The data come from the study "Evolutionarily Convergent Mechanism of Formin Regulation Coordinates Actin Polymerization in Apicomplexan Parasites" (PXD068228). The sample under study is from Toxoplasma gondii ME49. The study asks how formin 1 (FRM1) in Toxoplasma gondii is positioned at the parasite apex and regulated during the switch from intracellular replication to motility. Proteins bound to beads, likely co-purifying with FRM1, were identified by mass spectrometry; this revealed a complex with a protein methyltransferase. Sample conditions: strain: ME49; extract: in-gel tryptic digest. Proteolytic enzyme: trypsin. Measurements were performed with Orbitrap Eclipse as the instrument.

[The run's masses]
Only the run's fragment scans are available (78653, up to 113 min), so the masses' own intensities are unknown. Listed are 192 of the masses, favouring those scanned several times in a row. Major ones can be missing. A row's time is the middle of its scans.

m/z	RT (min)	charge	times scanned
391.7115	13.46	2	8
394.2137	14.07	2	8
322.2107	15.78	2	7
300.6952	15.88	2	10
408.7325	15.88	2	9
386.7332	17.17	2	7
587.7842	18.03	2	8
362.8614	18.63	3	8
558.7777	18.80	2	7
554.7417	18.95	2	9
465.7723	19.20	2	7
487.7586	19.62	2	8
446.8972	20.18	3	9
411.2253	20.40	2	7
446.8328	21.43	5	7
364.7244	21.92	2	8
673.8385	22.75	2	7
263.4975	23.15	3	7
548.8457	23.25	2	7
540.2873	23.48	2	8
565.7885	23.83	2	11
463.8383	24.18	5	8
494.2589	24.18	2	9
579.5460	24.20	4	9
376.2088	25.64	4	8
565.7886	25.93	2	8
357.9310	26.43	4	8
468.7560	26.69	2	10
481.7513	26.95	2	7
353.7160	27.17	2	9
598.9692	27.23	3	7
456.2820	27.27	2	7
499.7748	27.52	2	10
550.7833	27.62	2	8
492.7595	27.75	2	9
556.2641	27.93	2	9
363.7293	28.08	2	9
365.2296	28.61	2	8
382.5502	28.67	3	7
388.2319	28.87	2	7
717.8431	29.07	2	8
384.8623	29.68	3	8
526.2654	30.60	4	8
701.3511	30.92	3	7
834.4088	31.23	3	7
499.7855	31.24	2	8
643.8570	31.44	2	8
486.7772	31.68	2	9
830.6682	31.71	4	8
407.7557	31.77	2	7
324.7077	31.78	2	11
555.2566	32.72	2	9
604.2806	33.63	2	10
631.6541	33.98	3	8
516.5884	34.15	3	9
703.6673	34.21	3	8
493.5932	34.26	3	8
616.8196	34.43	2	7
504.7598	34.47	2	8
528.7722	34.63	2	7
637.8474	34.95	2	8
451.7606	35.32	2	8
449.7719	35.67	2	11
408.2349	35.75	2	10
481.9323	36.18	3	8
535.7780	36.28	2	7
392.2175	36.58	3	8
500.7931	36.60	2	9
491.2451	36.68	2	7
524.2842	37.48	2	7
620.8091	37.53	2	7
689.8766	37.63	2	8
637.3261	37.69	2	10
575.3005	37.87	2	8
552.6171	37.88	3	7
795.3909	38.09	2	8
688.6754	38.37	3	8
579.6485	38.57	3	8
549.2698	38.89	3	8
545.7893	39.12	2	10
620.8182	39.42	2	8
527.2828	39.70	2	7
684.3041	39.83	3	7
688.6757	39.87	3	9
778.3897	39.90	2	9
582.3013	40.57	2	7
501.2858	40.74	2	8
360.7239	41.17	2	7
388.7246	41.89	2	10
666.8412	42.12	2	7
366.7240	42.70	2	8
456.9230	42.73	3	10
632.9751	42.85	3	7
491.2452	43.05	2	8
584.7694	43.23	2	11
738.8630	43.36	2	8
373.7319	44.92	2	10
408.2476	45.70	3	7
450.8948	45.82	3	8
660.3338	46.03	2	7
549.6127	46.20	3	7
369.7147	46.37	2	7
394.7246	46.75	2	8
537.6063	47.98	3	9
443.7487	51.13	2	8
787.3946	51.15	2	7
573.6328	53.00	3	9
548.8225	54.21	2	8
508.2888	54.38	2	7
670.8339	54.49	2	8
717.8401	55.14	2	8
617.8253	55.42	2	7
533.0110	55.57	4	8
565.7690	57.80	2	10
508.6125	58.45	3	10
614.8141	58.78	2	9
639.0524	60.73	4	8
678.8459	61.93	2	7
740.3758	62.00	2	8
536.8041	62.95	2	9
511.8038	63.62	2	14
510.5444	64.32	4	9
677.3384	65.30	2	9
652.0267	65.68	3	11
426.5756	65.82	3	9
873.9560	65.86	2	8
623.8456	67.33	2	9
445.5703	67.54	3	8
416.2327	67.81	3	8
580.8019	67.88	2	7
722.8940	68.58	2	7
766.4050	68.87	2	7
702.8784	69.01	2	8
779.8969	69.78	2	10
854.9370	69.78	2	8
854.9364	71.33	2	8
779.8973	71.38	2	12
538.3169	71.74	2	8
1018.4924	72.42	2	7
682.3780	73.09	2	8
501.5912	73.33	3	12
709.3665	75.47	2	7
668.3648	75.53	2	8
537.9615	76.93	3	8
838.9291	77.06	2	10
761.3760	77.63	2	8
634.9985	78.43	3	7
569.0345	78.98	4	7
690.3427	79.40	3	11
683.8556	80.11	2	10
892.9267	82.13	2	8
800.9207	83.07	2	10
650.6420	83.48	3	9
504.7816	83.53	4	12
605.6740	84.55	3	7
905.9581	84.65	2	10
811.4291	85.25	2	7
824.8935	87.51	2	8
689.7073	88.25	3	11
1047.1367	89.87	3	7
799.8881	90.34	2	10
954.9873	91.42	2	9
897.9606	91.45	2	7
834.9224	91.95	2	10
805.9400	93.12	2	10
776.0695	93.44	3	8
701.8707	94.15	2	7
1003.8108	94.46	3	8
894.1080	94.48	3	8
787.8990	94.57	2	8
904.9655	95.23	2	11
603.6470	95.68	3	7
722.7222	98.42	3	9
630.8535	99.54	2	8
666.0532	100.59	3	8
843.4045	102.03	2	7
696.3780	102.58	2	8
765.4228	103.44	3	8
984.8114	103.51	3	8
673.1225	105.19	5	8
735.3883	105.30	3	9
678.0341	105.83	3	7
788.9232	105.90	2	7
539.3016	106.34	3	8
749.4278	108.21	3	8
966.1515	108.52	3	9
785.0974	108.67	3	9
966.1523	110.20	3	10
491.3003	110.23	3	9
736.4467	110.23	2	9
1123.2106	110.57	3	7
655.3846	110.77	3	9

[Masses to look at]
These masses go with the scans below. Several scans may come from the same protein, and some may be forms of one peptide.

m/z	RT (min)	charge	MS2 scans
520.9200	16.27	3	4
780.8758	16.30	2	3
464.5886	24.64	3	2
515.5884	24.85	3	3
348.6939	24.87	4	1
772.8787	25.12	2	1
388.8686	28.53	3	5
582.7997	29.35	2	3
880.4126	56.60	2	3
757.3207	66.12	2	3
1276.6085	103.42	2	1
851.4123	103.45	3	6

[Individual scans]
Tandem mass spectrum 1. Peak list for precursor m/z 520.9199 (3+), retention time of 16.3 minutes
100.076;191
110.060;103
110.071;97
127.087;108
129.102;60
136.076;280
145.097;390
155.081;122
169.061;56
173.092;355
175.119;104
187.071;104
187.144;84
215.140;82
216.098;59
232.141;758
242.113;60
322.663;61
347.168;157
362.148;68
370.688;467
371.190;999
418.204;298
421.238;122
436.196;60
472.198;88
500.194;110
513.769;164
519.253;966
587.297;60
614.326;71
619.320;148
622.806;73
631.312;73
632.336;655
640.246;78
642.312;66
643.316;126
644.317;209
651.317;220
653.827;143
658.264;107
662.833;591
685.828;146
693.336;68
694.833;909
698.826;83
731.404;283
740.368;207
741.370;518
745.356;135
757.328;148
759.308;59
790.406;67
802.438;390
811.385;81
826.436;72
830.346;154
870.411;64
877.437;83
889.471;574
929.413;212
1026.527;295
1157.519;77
Interpreted peaks:
175.119 → y1 +R
232.141 → y2 +G
347.168 → y3 +D
418.204 → y4 +A
519.253 → y5 +T
632.336 → y6 +L
731.404 → y7 +V
802.438 → y8 +A
889.471 → y9 +S
1026.527 → y10 +H
513.769 → y10++
622.806 → y12++ +AM[Oxidation]
651.317 → y13++ +G
694.833 → y14++ +S
745.356 → y15++ +T
173.092 → b2 +AT
759.308 → b8
830.346 → b9 +A
929.413 → b10 +V
614.326 → y6-H2O
619.320 → y13-CH4SO++
642.312 → y13-H2O++
662.833 → y14-CH4SO++
685.828 → y14-H2O++
155.081 → b2-H2O
242.113 → b3-H2O
145.097 → a2
187.071 → int AD
187.144 → int LT-CO
215.140 → int LT
216.098 → int SGA
110.071 → immonium H
Top candidate: ATSGAM[Oxidation]HSAVLTADGR
Certainty: almost certain
From: Regulator of chromosome condensation RCC1 (TGME49_213900, A0A125YSM6)

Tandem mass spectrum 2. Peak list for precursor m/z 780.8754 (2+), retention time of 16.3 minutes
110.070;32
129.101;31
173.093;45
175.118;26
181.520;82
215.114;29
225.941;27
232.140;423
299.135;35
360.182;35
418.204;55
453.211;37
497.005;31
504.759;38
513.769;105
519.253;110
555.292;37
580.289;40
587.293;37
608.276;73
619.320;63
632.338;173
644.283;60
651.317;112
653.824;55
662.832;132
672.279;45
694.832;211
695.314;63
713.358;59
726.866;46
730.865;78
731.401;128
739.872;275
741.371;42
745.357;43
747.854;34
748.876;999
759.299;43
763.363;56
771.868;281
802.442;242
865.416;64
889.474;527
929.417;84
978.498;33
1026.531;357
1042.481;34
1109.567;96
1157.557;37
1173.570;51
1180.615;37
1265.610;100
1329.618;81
Same neutral mass as scan 1, in a different charge state and at about the same time. Recurring here: scan 1's y7, y8, y9, y10, y10++, y13++, y14++ and y15++.
Interpreted peaks:
175.118 → y1 +R
232.140 → y2 +G
418.204 → y4 +AD
519.253 → y5 +T
632.338 → y6 +L
731.401 → y7 +V
802.442 → y8 +A
889.474 → y9 +S
1026.531 → y10 +H
513.769 → y10++
1173.570 → y11 +M[Oxidation]
587.293 → y11++
651.317 → y13++ +GA
694.832 → y14++ +S
745.357 → y15++ +T
173.093 → b2 +AT
672.279 → b7
759.299 → b8 +S
929.417 → b10 +AV
1329.618 → b14
215.114 → y2-NH3
504.759 → y10-H2O++
1109.567 → y11-CH4SO
555.292 → y11-CH4SO++
1180.615 → y12-CH4SO
619.320 → y13-CH4SO++
662.832 → y14-CH4SO++
713.358 → y15-CH4SO++
299.135 → b4-H2O
608.276 → b7-CH4SO
695.314 → b8-CH4SO
865.416 → b10-CH4SO
978.498 → b11-CH4SO
1265.610 → b14-CH4SO
644.283 → a7
748.876 → precursor-CH4SO++
771.868 → precursor-H2O++
110.070 → immonium H
Top candidate: ATSGAM[Oxidation]HSAVLTADGR
Certainty: almost certain
From: Regulator of chromosome condensation RCC1 (TGME49_213900, A0A125YSM6)

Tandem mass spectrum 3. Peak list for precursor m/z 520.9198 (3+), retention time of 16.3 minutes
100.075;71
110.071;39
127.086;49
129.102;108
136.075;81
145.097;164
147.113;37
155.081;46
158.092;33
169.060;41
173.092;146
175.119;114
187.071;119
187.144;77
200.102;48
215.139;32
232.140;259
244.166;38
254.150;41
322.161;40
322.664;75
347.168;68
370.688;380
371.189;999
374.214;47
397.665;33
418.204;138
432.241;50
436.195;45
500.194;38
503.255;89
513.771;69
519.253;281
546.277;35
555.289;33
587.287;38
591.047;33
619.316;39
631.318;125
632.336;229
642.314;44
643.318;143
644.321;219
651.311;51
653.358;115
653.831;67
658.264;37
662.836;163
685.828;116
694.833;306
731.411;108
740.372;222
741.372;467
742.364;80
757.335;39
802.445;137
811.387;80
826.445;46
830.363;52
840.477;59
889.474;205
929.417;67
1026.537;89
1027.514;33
The same precursor as scan 1 and at about the same time. Recurring here: that scan's y6, y7, y8, y9, y10, y10++, y13++ and y14++.
Interpreted peaks:
175.119 → y1 +R
232.140 → y2 +G
347.168 → y3 +D
418.204 → y4 +A
519.253 → y5 +T
632.336 → y6 +L
731.411 → y7 +V
802.445 → y8 +A
889.474 → y9 +S
1026.537 → y10 +H
513.771 → y10++
587.287 → y11++ +M[Oxidation]
651.311 → y13++ +GA
694.833 → y14++ +S
173.092 → b2 +AT
929.417 → b10
158.092 → y1-NH3
555.289 → y11-CH4SO++
619.316 → y13-CH4SO++
642.314 → y13-H2O++
662.836 → y14-CH4SO++
685.828 → y14-H2O++
155.081 → b2-H2O
145.097 → a2
110.071 → immonium H
Top candidate: ATSGAM[Oxidation]HSAVLTADGR
Certainty: almost certain
From: Regulator of chromosome condensation RCC1 (TGME49_213900, A0A125YSM6)

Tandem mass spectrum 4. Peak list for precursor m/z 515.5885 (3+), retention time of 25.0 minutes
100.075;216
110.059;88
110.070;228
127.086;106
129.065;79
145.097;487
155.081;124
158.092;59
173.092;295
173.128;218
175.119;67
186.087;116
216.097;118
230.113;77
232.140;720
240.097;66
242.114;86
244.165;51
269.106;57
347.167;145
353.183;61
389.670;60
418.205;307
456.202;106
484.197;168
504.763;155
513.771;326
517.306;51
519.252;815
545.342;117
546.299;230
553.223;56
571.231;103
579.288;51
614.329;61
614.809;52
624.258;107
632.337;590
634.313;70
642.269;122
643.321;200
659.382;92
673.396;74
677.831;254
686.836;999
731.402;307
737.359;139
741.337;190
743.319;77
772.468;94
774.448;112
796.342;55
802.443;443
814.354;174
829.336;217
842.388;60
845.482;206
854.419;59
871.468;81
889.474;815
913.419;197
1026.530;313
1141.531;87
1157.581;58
Compared with scan 2, the neutral mass is about 15.99 Da lighter. Recurring here: scan 2's y4, y5, y6, y7, y8, y9, y10 and y10++. Shifted by that mass, divided by the ion's charge: scan 2's b8 to 743.319, b10 to 913.419, y11 to 1157.581, y11++ to 579.288, y13++ to 643.321.
Interpreted peaks:
175.119 → y1 +R
232.140 → y2 +G
347.167 → y3 +D
418.205 → y4 +A
519.252 → y5 +T
632.337 → y6 +L
731.402 → y7 +V
802.443 → y8 +A
889.474 → y9 +S
1026.530 → y10 +H
513.771 → y10++
1157.581 → y11 +M
579.288 → y11++
614.809 → y12++ +A
643.321 → y13++ +G
686.836 → y14++ +S
737.359 → y15++ +T
173.092 → b2 +AT
743.319 → b8
814.354 → b9 +A
913.419 → b10 +V
158.092 → y1-NH3
614.329 → y6-H2O
871.468 → y9-H2O
504.763 → y10-H2O++
634.313 → y13-H2O++
677.831 → y14-H2O++
155.081 → b2-H2O
242.114 → b3-H2O
796.342 → b9-H2O
145.097 → a2
129.065 → int GA
216.097 → int SGA
269.106 → int MH
110.070 → immonium H
Top candidate: ATSGAMHSAVLTADGR
Certainty: almost certain
From: Regulator of chromosome condensation RCC1 (TGME49_213900, A0A125YSM6)

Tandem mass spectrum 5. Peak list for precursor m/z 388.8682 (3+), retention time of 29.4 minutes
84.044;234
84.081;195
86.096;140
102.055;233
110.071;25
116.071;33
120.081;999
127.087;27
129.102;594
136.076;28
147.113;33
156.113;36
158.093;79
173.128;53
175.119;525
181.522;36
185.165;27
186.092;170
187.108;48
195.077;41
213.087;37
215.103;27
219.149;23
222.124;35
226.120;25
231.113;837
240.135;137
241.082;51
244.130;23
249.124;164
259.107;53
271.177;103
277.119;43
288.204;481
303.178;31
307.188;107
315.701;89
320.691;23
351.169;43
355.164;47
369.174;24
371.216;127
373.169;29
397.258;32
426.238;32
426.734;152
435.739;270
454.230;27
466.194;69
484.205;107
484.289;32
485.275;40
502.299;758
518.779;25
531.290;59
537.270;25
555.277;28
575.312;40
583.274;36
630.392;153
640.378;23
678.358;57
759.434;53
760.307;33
Interpreted peaks:
175.119 → y1 +R
288.204 → y2 +I
502.299 → y4 +DV
630.392 → y5 +K
315.701 → y5++
759.434 → y6 +E
277.119 → b2 +EF
158.093 → y1-NH3
271.177 → y2-NH3
484.289 → y4-H2O
485.275 → y4-NH3
307.188 → y5-NH3++
371.216 → y6-H2O++
435.739 → y7-H2O++
259.107 → b2-H2O
102.055 → a1
249.124 → a2
187.108 → int DV-CO
215.103 → int DV
244.130 → int KD
84.044 → immonium E-H2O
84.081 → immonium K-NH3
86.096 → immonium L/I
120.081 → immonium F
Top candidate: EFEEKDVIR
Certainty: almost certain
From: Regulator of chromosome condensation RCC1 (TGME49_213900, A0A125YSM6)

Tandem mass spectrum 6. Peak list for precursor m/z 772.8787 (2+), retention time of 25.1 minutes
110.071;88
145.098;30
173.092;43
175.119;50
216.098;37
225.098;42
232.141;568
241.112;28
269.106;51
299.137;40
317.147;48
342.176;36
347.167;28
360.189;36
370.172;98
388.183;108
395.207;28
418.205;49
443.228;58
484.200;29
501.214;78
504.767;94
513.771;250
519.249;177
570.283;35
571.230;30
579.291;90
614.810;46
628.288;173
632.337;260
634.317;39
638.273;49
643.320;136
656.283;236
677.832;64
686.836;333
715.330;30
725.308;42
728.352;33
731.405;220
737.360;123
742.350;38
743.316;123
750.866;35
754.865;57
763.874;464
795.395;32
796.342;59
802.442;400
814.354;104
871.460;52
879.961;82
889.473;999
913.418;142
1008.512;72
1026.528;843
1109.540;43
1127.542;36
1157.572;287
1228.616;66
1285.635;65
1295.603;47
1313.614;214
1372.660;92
Same neutral mass as scan 4, at another charge and at about the same time. Shared peaks include that scan's y10, y10++, y11, y11++, y12++, y13++, y14++ and y15++.
Interpreted peaks:
175.119 → y1 +R
232.141 → y2 +G
347.167 → y3 +D
418.205 → y4 +A
519.249 → y5 +T
632.337 → y6 +L
731.405 → y7 +V
802.442 → y8 +A
889.473 → y9 +S
1026.528 → y10 +H
513.771 → y10++
1157.572 → y11 +M
579.291 → y11++
1228.616 → y12 +A
614.810 → y12++
1285.635 → y13 +G
643.320 → y13++
1372.660 → y14 +S
686.836 → y14++
737.360 → y15++ +T
173.092 → b2 +AT
317.147 → b4 +SG
388.183 → b5 +A
656.283 → b7 +MH
743.316 → b8 +S
814.354 → b9 +A
913.418 → b10 +V
1127.542 → b12 +LT
1313.614 → b14 +AD
871.460 → y9-H2O
504.767 → y10-H2O++
570.283 → y11-H2O++
634.317 → y13-H2O++
677.832 → y14-H2O++
728.352 → y15-H2O++
299.137 → b4-H2O
370.172 → b5-H2O
501.214 → b6-H2O
638.273 → b7-H2O
725.308 → b8-H2O
796.342 → b9-H2O
1109.540 → b12-H2O
1295.603 → b14-H2O
145.098 → a2
360.189 → a5
628.288 → a7
763.874 → precursor-H2O++
216.098 → int SGA
225.098 → int HS
241.112 → int MH-CO
269.106 → int MH
395.207 → int HSAV
110.071 → immonium H
Top candidate: ATSGAMHSAVLTADGR
Certainty: almost certain
From: Regulator of chromosome condensation RCC1 (TGME49_213900, A0A125YSM6)

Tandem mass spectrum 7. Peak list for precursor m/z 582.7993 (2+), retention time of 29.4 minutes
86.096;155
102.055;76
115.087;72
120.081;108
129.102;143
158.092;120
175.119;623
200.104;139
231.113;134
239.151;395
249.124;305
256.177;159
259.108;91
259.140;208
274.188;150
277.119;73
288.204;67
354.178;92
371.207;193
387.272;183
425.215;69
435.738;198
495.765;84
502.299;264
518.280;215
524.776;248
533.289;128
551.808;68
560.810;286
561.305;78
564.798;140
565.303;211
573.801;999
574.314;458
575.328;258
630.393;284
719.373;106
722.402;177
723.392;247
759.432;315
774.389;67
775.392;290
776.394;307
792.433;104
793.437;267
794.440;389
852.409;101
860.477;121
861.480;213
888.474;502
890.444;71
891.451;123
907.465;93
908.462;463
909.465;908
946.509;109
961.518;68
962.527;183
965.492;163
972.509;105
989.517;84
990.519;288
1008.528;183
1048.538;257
Same neutral mass as scan 5, in a different charge state and at about the same time. Shared peaks include that scan's b2, y1, y2, y4, y5 and y6.
Interpreted peaks:
175.119 → y1 +R
288.204 → y2 +I
387.272 → y3 +V
502.299 → y4 +D
630.393 → y5 +K
759.432 → y6 +E
888.474 → y7 +E
518.280 → y8++ +F
277.119 → b2 +EF
158.092 → y1-NH3
435.738 → y7-H2O++
259.108 → b2-H2O
102.055 → a1
249.124 → a2
573.801 → precursor-H2O++
86.096 → immonium L/I
120.081 → immonium F
Top candidate: EFEEKDVIR
Certainty: almost certain
From: Regulator of chromosome condensation RCC1 (TGME49_213900, A0A125YSM6)

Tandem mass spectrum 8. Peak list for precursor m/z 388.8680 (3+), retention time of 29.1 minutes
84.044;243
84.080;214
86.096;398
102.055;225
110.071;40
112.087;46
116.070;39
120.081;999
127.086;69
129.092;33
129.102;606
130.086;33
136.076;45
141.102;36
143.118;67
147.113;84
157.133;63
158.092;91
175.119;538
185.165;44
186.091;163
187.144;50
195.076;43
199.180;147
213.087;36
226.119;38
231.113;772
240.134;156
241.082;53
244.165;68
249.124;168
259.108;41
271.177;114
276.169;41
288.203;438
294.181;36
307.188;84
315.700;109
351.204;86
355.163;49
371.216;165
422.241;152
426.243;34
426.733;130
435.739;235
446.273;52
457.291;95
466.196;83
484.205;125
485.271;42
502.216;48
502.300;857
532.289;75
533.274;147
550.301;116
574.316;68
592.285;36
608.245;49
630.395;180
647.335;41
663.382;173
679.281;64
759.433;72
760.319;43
Same precursor as scan 5 and at about the same time. Shared peaks include scan 5's y1, y2, y4, y5, y5++ and y6.
Interpreted peaks:
175.119 → y1 +R
288.203 → y2 +I
502.300 → y4 +DV
630.395 → y5 +K
315.700 → y5++
759.433 → y6 +E
158.092 → y1-NH3
271.177 → y2-NH3
485.271 → y4-NH3
307.188 → y5-NH3++
371.216 → y6-H2O++
435.739 → y7-H2O++
259.108 → b2-H2O
760.319 → b6-H2O
102.055 → a1
249.124 → a2
502.216 → int EEKD
84.044 → immonium E-H2O
84.080 → immonium K-NH3
86.096 → immonium L/I
112.087 → immonium R-NH3
120.081 → immonium F
Top candidate: EFEEKDVIR
Certainty: almost certain
From: Regulator of chromosome condensation RCC1 (TGME49_213900, A0A125YSM6)

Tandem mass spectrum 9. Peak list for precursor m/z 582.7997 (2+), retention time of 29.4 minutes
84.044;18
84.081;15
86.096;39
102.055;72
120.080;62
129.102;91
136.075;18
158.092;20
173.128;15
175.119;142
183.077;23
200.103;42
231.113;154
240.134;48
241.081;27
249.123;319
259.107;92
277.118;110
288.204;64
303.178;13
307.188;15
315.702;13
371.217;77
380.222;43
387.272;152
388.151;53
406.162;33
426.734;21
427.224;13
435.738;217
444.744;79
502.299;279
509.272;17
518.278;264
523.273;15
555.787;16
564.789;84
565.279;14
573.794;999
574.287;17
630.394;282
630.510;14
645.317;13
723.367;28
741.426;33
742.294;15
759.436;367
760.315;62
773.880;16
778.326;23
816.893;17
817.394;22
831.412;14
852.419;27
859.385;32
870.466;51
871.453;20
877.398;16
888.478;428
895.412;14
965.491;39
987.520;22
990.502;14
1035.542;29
Same precursor as scan 7 and at about the same time. The peaks in common include that scan's y1, y2, y3, y4, y5, y6, y7 and y8++.
Interpreted peaks:
175.119 → y1 +R
288.204 → y2 +I
387.272 → y3 +V
502.299 → y4 +D
630.394 → y5 +K
315.702 → y5++
759.436 → y6 +E
380.222 → y6++
888.478 → y7 +E
444.744 → y7++
1035.542 → y8 +F
518.278 → y8++
277.118 → b2 +EF
406.162 → b3 +E
778.326 → b6 +EKD
877.398 → b7 +V
158.092 → y1-NH3
307.188 → y5-NH3++
741.426 → y6-H2O
371.217 → y6-H2O++
870.466 → y7-H2O
871.453 → y7-NH3
435.738 → y7-H2O++
509.272 → y8-H2O++
259.107 → b2-H2O
388.151 → b3-H2O
760.315 → b6-H2O
859.385 → b7-H2O
102.055 → a1
249.123 → a2
573.794 → precursor-H2O++
574.287 → precursor-NH3++
84.044 → immonium E-H2O
84.081 → immonium K-NH3
86.096 → immonium L/I
120.080 → immonium F
Top candidate: EFEEKDVIR
Certainty: almost certain
From: Regulator of chromosome condensation RCC1 (TGME49_213900, A0A125YSM6)

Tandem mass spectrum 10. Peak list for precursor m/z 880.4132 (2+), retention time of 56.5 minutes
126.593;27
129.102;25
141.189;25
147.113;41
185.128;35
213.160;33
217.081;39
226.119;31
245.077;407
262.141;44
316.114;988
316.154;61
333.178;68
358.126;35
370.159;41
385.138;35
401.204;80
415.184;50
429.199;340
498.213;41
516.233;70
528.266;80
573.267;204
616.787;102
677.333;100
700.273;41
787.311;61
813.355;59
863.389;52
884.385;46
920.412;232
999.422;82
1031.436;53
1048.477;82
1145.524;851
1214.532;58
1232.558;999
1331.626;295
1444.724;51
Interpreted peaks:
147.113 → y1 +K
262.141 → y2 +D
333.178 → y3 +A
677.333 → y6 +C[Carbamidomethyl]AL
863.389 → y8 +GE
920.412 → y9 +G
1048.477 → y10 +Q
1145.524 → y11 +P
573.267 → y11++
1232.558 → y12 +S
616.787 → y12++
1331.626 → y13 +V
1444.724 → y14 +L
245.077 → b2 +DE
316.114 → b3 +A
429.199 → b4 +L
528.266 → b5 +V
129.102 → y1-H2O
316.154 → y3-NH3
1031.436 → y10-NH3
516.233 → y10-NH3++
1214.532 → y12-H2O
217.081 → a2
401.204 → a4
185.128 → int AL
213.160 → int LV
226.119 → int PQ
Top candidate: DEALVSPQGGEC[Carbamidomethyl]ALADK
Certainty: almost certain
From: Regulator of chromosome condensation RCC1 (TGME49_213900, A0A125YSM6)

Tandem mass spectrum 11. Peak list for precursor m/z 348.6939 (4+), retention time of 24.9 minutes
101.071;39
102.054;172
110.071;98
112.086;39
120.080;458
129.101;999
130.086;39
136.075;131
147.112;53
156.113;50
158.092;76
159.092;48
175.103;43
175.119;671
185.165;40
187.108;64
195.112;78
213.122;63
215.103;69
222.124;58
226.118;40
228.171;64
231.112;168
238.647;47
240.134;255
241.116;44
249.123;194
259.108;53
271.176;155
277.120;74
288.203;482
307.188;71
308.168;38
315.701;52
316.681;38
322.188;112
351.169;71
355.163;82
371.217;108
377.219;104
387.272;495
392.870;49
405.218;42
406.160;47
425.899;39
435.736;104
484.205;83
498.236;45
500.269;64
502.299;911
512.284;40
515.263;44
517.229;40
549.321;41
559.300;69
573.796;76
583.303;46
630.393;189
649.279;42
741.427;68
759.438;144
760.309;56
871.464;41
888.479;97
Against scan 9, this peptide measures about 227.16 Da heavier. Shared peaks include that scan's y1, y2, y3, y4, y5, y5++, y6 and y7.
Interpreted peaks:
175.119 → y1 +R
288.203 → y2 +I
387.272 → y3 +V
502.299 → y4 +D
630.393 → y5 +K
315.701 → y5++
759.438 → y6 +E
888.479 → y7 +E
228.171 → b2 +VK
158.092 → y1-NH3
271.176 → y2-NH3
307.188 → y5-NH3++
741.427 → y6-H2O
371.217 → y6-H2O++
435.736 → y7-H2O++
573.796 → y9-H2O++
187.108 → int DV-CO
215.103 → int DV
249.123 → int EF-CO
259.108 → int EF-H2O
277.120 → int EF
406.160 → int EFE
102.054 → immonium E
112.086 → immonium R-NH3
120.080 → immonium F
Top candidate: VKEFEEKDVIR
Certainty: almost certain
From: Regulator of chromosome condensation RCC1 (TGME49_213900, A0A125YSM6)

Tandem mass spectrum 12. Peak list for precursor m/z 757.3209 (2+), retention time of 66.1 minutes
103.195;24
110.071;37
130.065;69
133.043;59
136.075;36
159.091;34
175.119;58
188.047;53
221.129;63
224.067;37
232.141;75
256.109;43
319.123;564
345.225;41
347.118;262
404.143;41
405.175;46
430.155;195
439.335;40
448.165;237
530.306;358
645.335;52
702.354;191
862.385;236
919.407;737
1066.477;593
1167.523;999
Interpreted peaks:
175.119 → y1 +R
232.141 → y2 +G
345.225 → y3 +L
530.306 → y6 +GGA
645.335 → y7 +D
702.354 → y8 +G
862.385 → y9 +C[Carbamidomethyl]
919.407 → y10 +G
1066.477 → y11 +F
1167.523 → y12 +T
347.118 → b2 +C[Carbamidomethyl]W
448.165 → b3 +T
430.155 → b3-H2O
133.043 → a1
319.123 → a2
159.091 → immonium W
Top candidate: C[Carbamidomethyl]WTFGC[Carbamidomethyl]GDGGALGR
Certainty: almost certain
From: Regulator of chromosome condensation RCC1 (TGME49_213900, A0A125YSM6)

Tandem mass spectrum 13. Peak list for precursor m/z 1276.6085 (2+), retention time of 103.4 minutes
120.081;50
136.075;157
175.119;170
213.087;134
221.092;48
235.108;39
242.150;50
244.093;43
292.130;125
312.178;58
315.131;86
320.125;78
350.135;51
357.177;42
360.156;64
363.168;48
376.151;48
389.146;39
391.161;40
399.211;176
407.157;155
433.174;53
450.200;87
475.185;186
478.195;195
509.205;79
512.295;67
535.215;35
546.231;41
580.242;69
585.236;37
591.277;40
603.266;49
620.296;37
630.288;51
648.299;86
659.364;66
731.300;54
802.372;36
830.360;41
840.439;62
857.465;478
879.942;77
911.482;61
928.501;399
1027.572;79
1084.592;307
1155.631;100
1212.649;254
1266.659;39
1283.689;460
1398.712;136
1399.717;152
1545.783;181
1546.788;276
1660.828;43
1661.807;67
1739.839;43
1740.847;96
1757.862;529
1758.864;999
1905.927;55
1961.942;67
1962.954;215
Interpreted peaks:
175.119 → y1 +R
312.178 → y2 +H
399.211 → y3 +S
512.295 → y4 +I
659.364 → y5 +F
857.465 → y7 +PT
928.501 → y8 +A
1027.572 → y9 +V
1084.592 → y10 +G
1155.631 → y11 +A
1212.649 → y12 +G
1283.689 → y13 +A
1398.712 → y14 +D
1545.783 → y15 +F
1757.862 → y17 +PD
1961.942 → y19 +GF
350.135 → b3 +DAY
407.157 → b4 +G
478.195 → b5 +A
591.277 → b6 +L
648.299 → b7 +G
840.439 → y7-NH3
911.482 → y8-NH3
1266.659 → y13-NH3
1739.839 → y17-H2O
1740.847 → y17-NH3
389.146 → b4-H2O
630.288 → b7-H2O
450.200 → a5
213.087 → int PD
221.092 → int YG
235.108 → int AY
242.150 → int GAL
244.093 → int DAG
292.130 → int AYG
315.131 → int DAGA
360.156 → int FPD
363.168 → int AYGA
391.161 → int FDAG
475.185 → int PDFD
120.081 → immonium F
136.075 → immonium Y
1399.717 → y14 isotope
1546.788 → y15 isotope
1758.864 → y17 isotope
Top candidate: DAYGALGFPDFDAGAGVAPTFISHR
Certainty: highly likely
From: Regulator of chromosome condensation RCC1 (TGME49_213900, A0A125YSM6)

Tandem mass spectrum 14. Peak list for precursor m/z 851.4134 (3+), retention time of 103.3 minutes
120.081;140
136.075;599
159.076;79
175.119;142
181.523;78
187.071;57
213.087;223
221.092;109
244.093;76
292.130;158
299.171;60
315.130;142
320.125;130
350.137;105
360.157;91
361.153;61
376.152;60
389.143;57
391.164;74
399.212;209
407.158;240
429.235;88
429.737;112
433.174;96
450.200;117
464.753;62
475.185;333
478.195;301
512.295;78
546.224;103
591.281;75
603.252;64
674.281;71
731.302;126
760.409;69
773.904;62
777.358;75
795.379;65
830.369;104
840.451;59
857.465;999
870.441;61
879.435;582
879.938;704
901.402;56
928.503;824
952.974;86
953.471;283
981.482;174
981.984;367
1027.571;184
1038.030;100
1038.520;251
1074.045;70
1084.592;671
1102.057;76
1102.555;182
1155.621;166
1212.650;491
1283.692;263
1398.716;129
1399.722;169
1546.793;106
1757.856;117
Same neutral mass as scan 13, at another charge and at about the same time. Recurring here: scan 13's y8, y9, y10, y11, y12, y13, y14 and y17.
Interpreted peaks:
175.119 → y1 +R
399.212 → y3 +SH
512.295 → y4 +I
760.409 → y6 +TF
857.465 → y7 +P
429.235 → y7++
928.503 → y8 +A
464.753 → y8++
1027.571 → y9 +V
1084.592 → y10 +G
1155.621 → y11 +A
1212.650 → y12 +G
1283.692 → y13 +A
1398.716 → y14 +D
1757.856 → y17 +PDF
879.435 → y17++
952.974 → y18++ +F
981.482 → y19++ +G
1038.030 → y20++ +L
1102.057 → y22++ +GA
187.071 → b2 +DA
350.137 → b3 +Y
407.158 → b4 +G
478.195 → b5 +A
591.281 → b6 +L
795.379 → b8 +GF
840.451 → y7-NH3
870.441 → y17-H2O++
389.143 → b4-H2O
777.358 → b8-H2O
159.076 → a2
450.200 → a5
213.087 → int PD
221.092 → int YG
244.093 → int DAG
292.130 → int AYG
299.171 → int GALG
315.130 → int DAGA
360.157 → int FPD
391.164 → int FDAG
475.185 → int PDFD
546.224 → int PDFDA
120.081 → immonium F
136.075 → immonium Y
879.938 → y17++ isotope
981.984 → y19++ isotope
1102.555 → y22++ isotope
1399.722 → y14 isotope
Top candidate: DAYGALGFPDFDAGAGVAPTFISHR
Certainty: almost certain
From: Regulator of chromosome condensation RCC1 (TGME49_213900, A0A125YSM6)

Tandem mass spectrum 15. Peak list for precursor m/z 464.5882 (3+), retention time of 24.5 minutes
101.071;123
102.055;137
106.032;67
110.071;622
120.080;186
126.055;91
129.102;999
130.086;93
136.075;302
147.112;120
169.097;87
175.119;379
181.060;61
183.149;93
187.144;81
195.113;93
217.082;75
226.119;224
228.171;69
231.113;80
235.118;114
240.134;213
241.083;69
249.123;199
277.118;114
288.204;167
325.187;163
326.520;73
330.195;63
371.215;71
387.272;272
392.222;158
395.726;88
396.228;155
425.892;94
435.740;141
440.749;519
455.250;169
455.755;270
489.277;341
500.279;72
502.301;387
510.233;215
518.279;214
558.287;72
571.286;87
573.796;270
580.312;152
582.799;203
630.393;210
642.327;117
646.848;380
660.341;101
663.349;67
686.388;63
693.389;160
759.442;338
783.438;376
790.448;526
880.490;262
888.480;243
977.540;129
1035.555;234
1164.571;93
Same neutral mass as scan 11, in a different charge state and at about the same time. The peaks in common include scan 11's b2, y1, y2, y3, y4, y5, y6 and y7.
Interpreted peaks:
175.119 → y1 +R
288.204 → y2 +I
387.272 → y3 +V
502.301 → y4 +D
630.393 → y5 +K
759.442 → y6 +E
888.480 → y7 +E
1035.555 → y8 +F
518.279 → y8++
582.799 → y9++ +E
646.848 → y10++ +K
228.171 → b2 +VK
371.215 → y6-H2O++
435.740 → y7-H2O++
573.796 → y9-H2O++
102.055 → immonium E
120.080 → immonium F
Top candidate: VKEFEEKDVIR
Certainty: almost certain
From: Regulator of chromosome condensation RCC1 (TGME49_213900, A0A125YSM6)

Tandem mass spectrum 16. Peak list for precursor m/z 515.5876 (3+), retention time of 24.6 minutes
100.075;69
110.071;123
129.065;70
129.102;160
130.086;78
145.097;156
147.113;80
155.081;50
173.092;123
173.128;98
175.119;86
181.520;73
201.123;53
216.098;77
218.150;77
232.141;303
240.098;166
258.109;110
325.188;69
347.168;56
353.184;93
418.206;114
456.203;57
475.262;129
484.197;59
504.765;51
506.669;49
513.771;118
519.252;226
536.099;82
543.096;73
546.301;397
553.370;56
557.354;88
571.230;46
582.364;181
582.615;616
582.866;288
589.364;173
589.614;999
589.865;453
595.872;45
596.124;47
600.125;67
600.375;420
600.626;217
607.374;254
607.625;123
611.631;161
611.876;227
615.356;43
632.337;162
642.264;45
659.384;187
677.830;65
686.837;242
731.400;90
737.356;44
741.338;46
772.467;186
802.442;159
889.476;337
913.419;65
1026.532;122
The same neutral mass as scan 6, at another charge. Recurring here: scan 6's y6, y7, y8, y9, y10, y10++, y14++ and y15++.
Interpreted peaks:
175.119 → y1 +R
232.141 → y2 +G
347.168 → y3 +D
418.206 → y4 +A
519.252 → y5 +T
632.337 → y6 +L
731.400 → y7 +V
802.442 → y8 +A
889.476 → y9 +S
1026.532 → y10 +H
513.771 → y10++
686.837 → y14++
737.356 → y15++ +T
173.092 → b2 +AT
913.419 → b10
504.765 → y10-H2O++
677.830 → y14-H2O++
155.081 → b2-H2O
145.097 → a2
216.098 → int SGA
110.071 → immonium H
Top candidate: ATSGAMHSAVLTADGR
Certainty: almost certain
From: Regulator of chromosome condensation RCC1 (TGME49_213900, A0A125YSM6)
Probably co-isolated: EQLIAATQR/2 at m/z 515.29, with b2 258.109, y4 475.262, y5 546.301, y6 659.384, y7 772.467

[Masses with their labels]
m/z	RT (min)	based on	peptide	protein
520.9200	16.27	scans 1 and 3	ATSGAM[Oxidation]HSAVLTADGR	Regulator of chromosome condensation RCC1 (A0A125YSM6)
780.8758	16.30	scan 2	ATSGAM[Oxidation]HSAVLTADGR	Regulator of chromosome condensation RCC1 (A0A125YSM6)
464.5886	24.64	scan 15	VKEFEEKDVIR	Regulator of chromosome condensation RCC1 (A0A125YSM6)
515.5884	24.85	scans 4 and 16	ATSGAMHSAVLTADGR	Regulator of chromosome condensation RCC1 (A0A125YSM6)
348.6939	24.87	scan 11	VKEFEEKDVIR	Regulator of chromosome condensation RCC1 (A0A125YSM6)
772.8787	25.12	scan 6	ATSGAMHSAVLTADGR	Regulator of chromosome condensation RCC1 (A0A125YSM6)
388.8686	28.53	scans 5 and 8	EFEEKDVIR	Regulator of chromosome condensation RCC1 (A0A125YSM6)
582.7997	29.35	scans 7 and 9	EFEEKDVIR	Regulator of chromosome condensation RCC1 (A0A125YSM6)
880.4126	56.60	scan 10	DEALVSPQGGEC[Carbamidomethyl]ALADK	Regulator of chromosome condensation RCC1 (A0A125YSM6)
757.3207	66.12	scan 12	C[Carbamidomethyl]WTFGC[Carbamidomethyl]GDGGALGR	Regulator of chromosome condensation RCC1 (A0A125YSM6)
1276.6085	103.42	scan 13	DAYGALGFPDFDAGAGVAPTFISHR	Regulator of chromosome condensation RCC1 (A0A125YSM6)
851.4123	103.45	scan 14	DAYGALGFPDFDAGAGVAPTFISHR	Regulator of chromosome condensation RCC1 (A0A125YSM6)

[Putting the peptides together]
- Scans 1, 2, 3, 4, 5, 6, 7, 8, 9, 10, 11, 12, 13, 14, 15 and 16: 6 peptides of Regulator of chromosome condensation RCC1 (TGME49_213900, A0A125YSM6). These scans cover residues 379-419, 465-489 and 551-567 of its 1155 residues.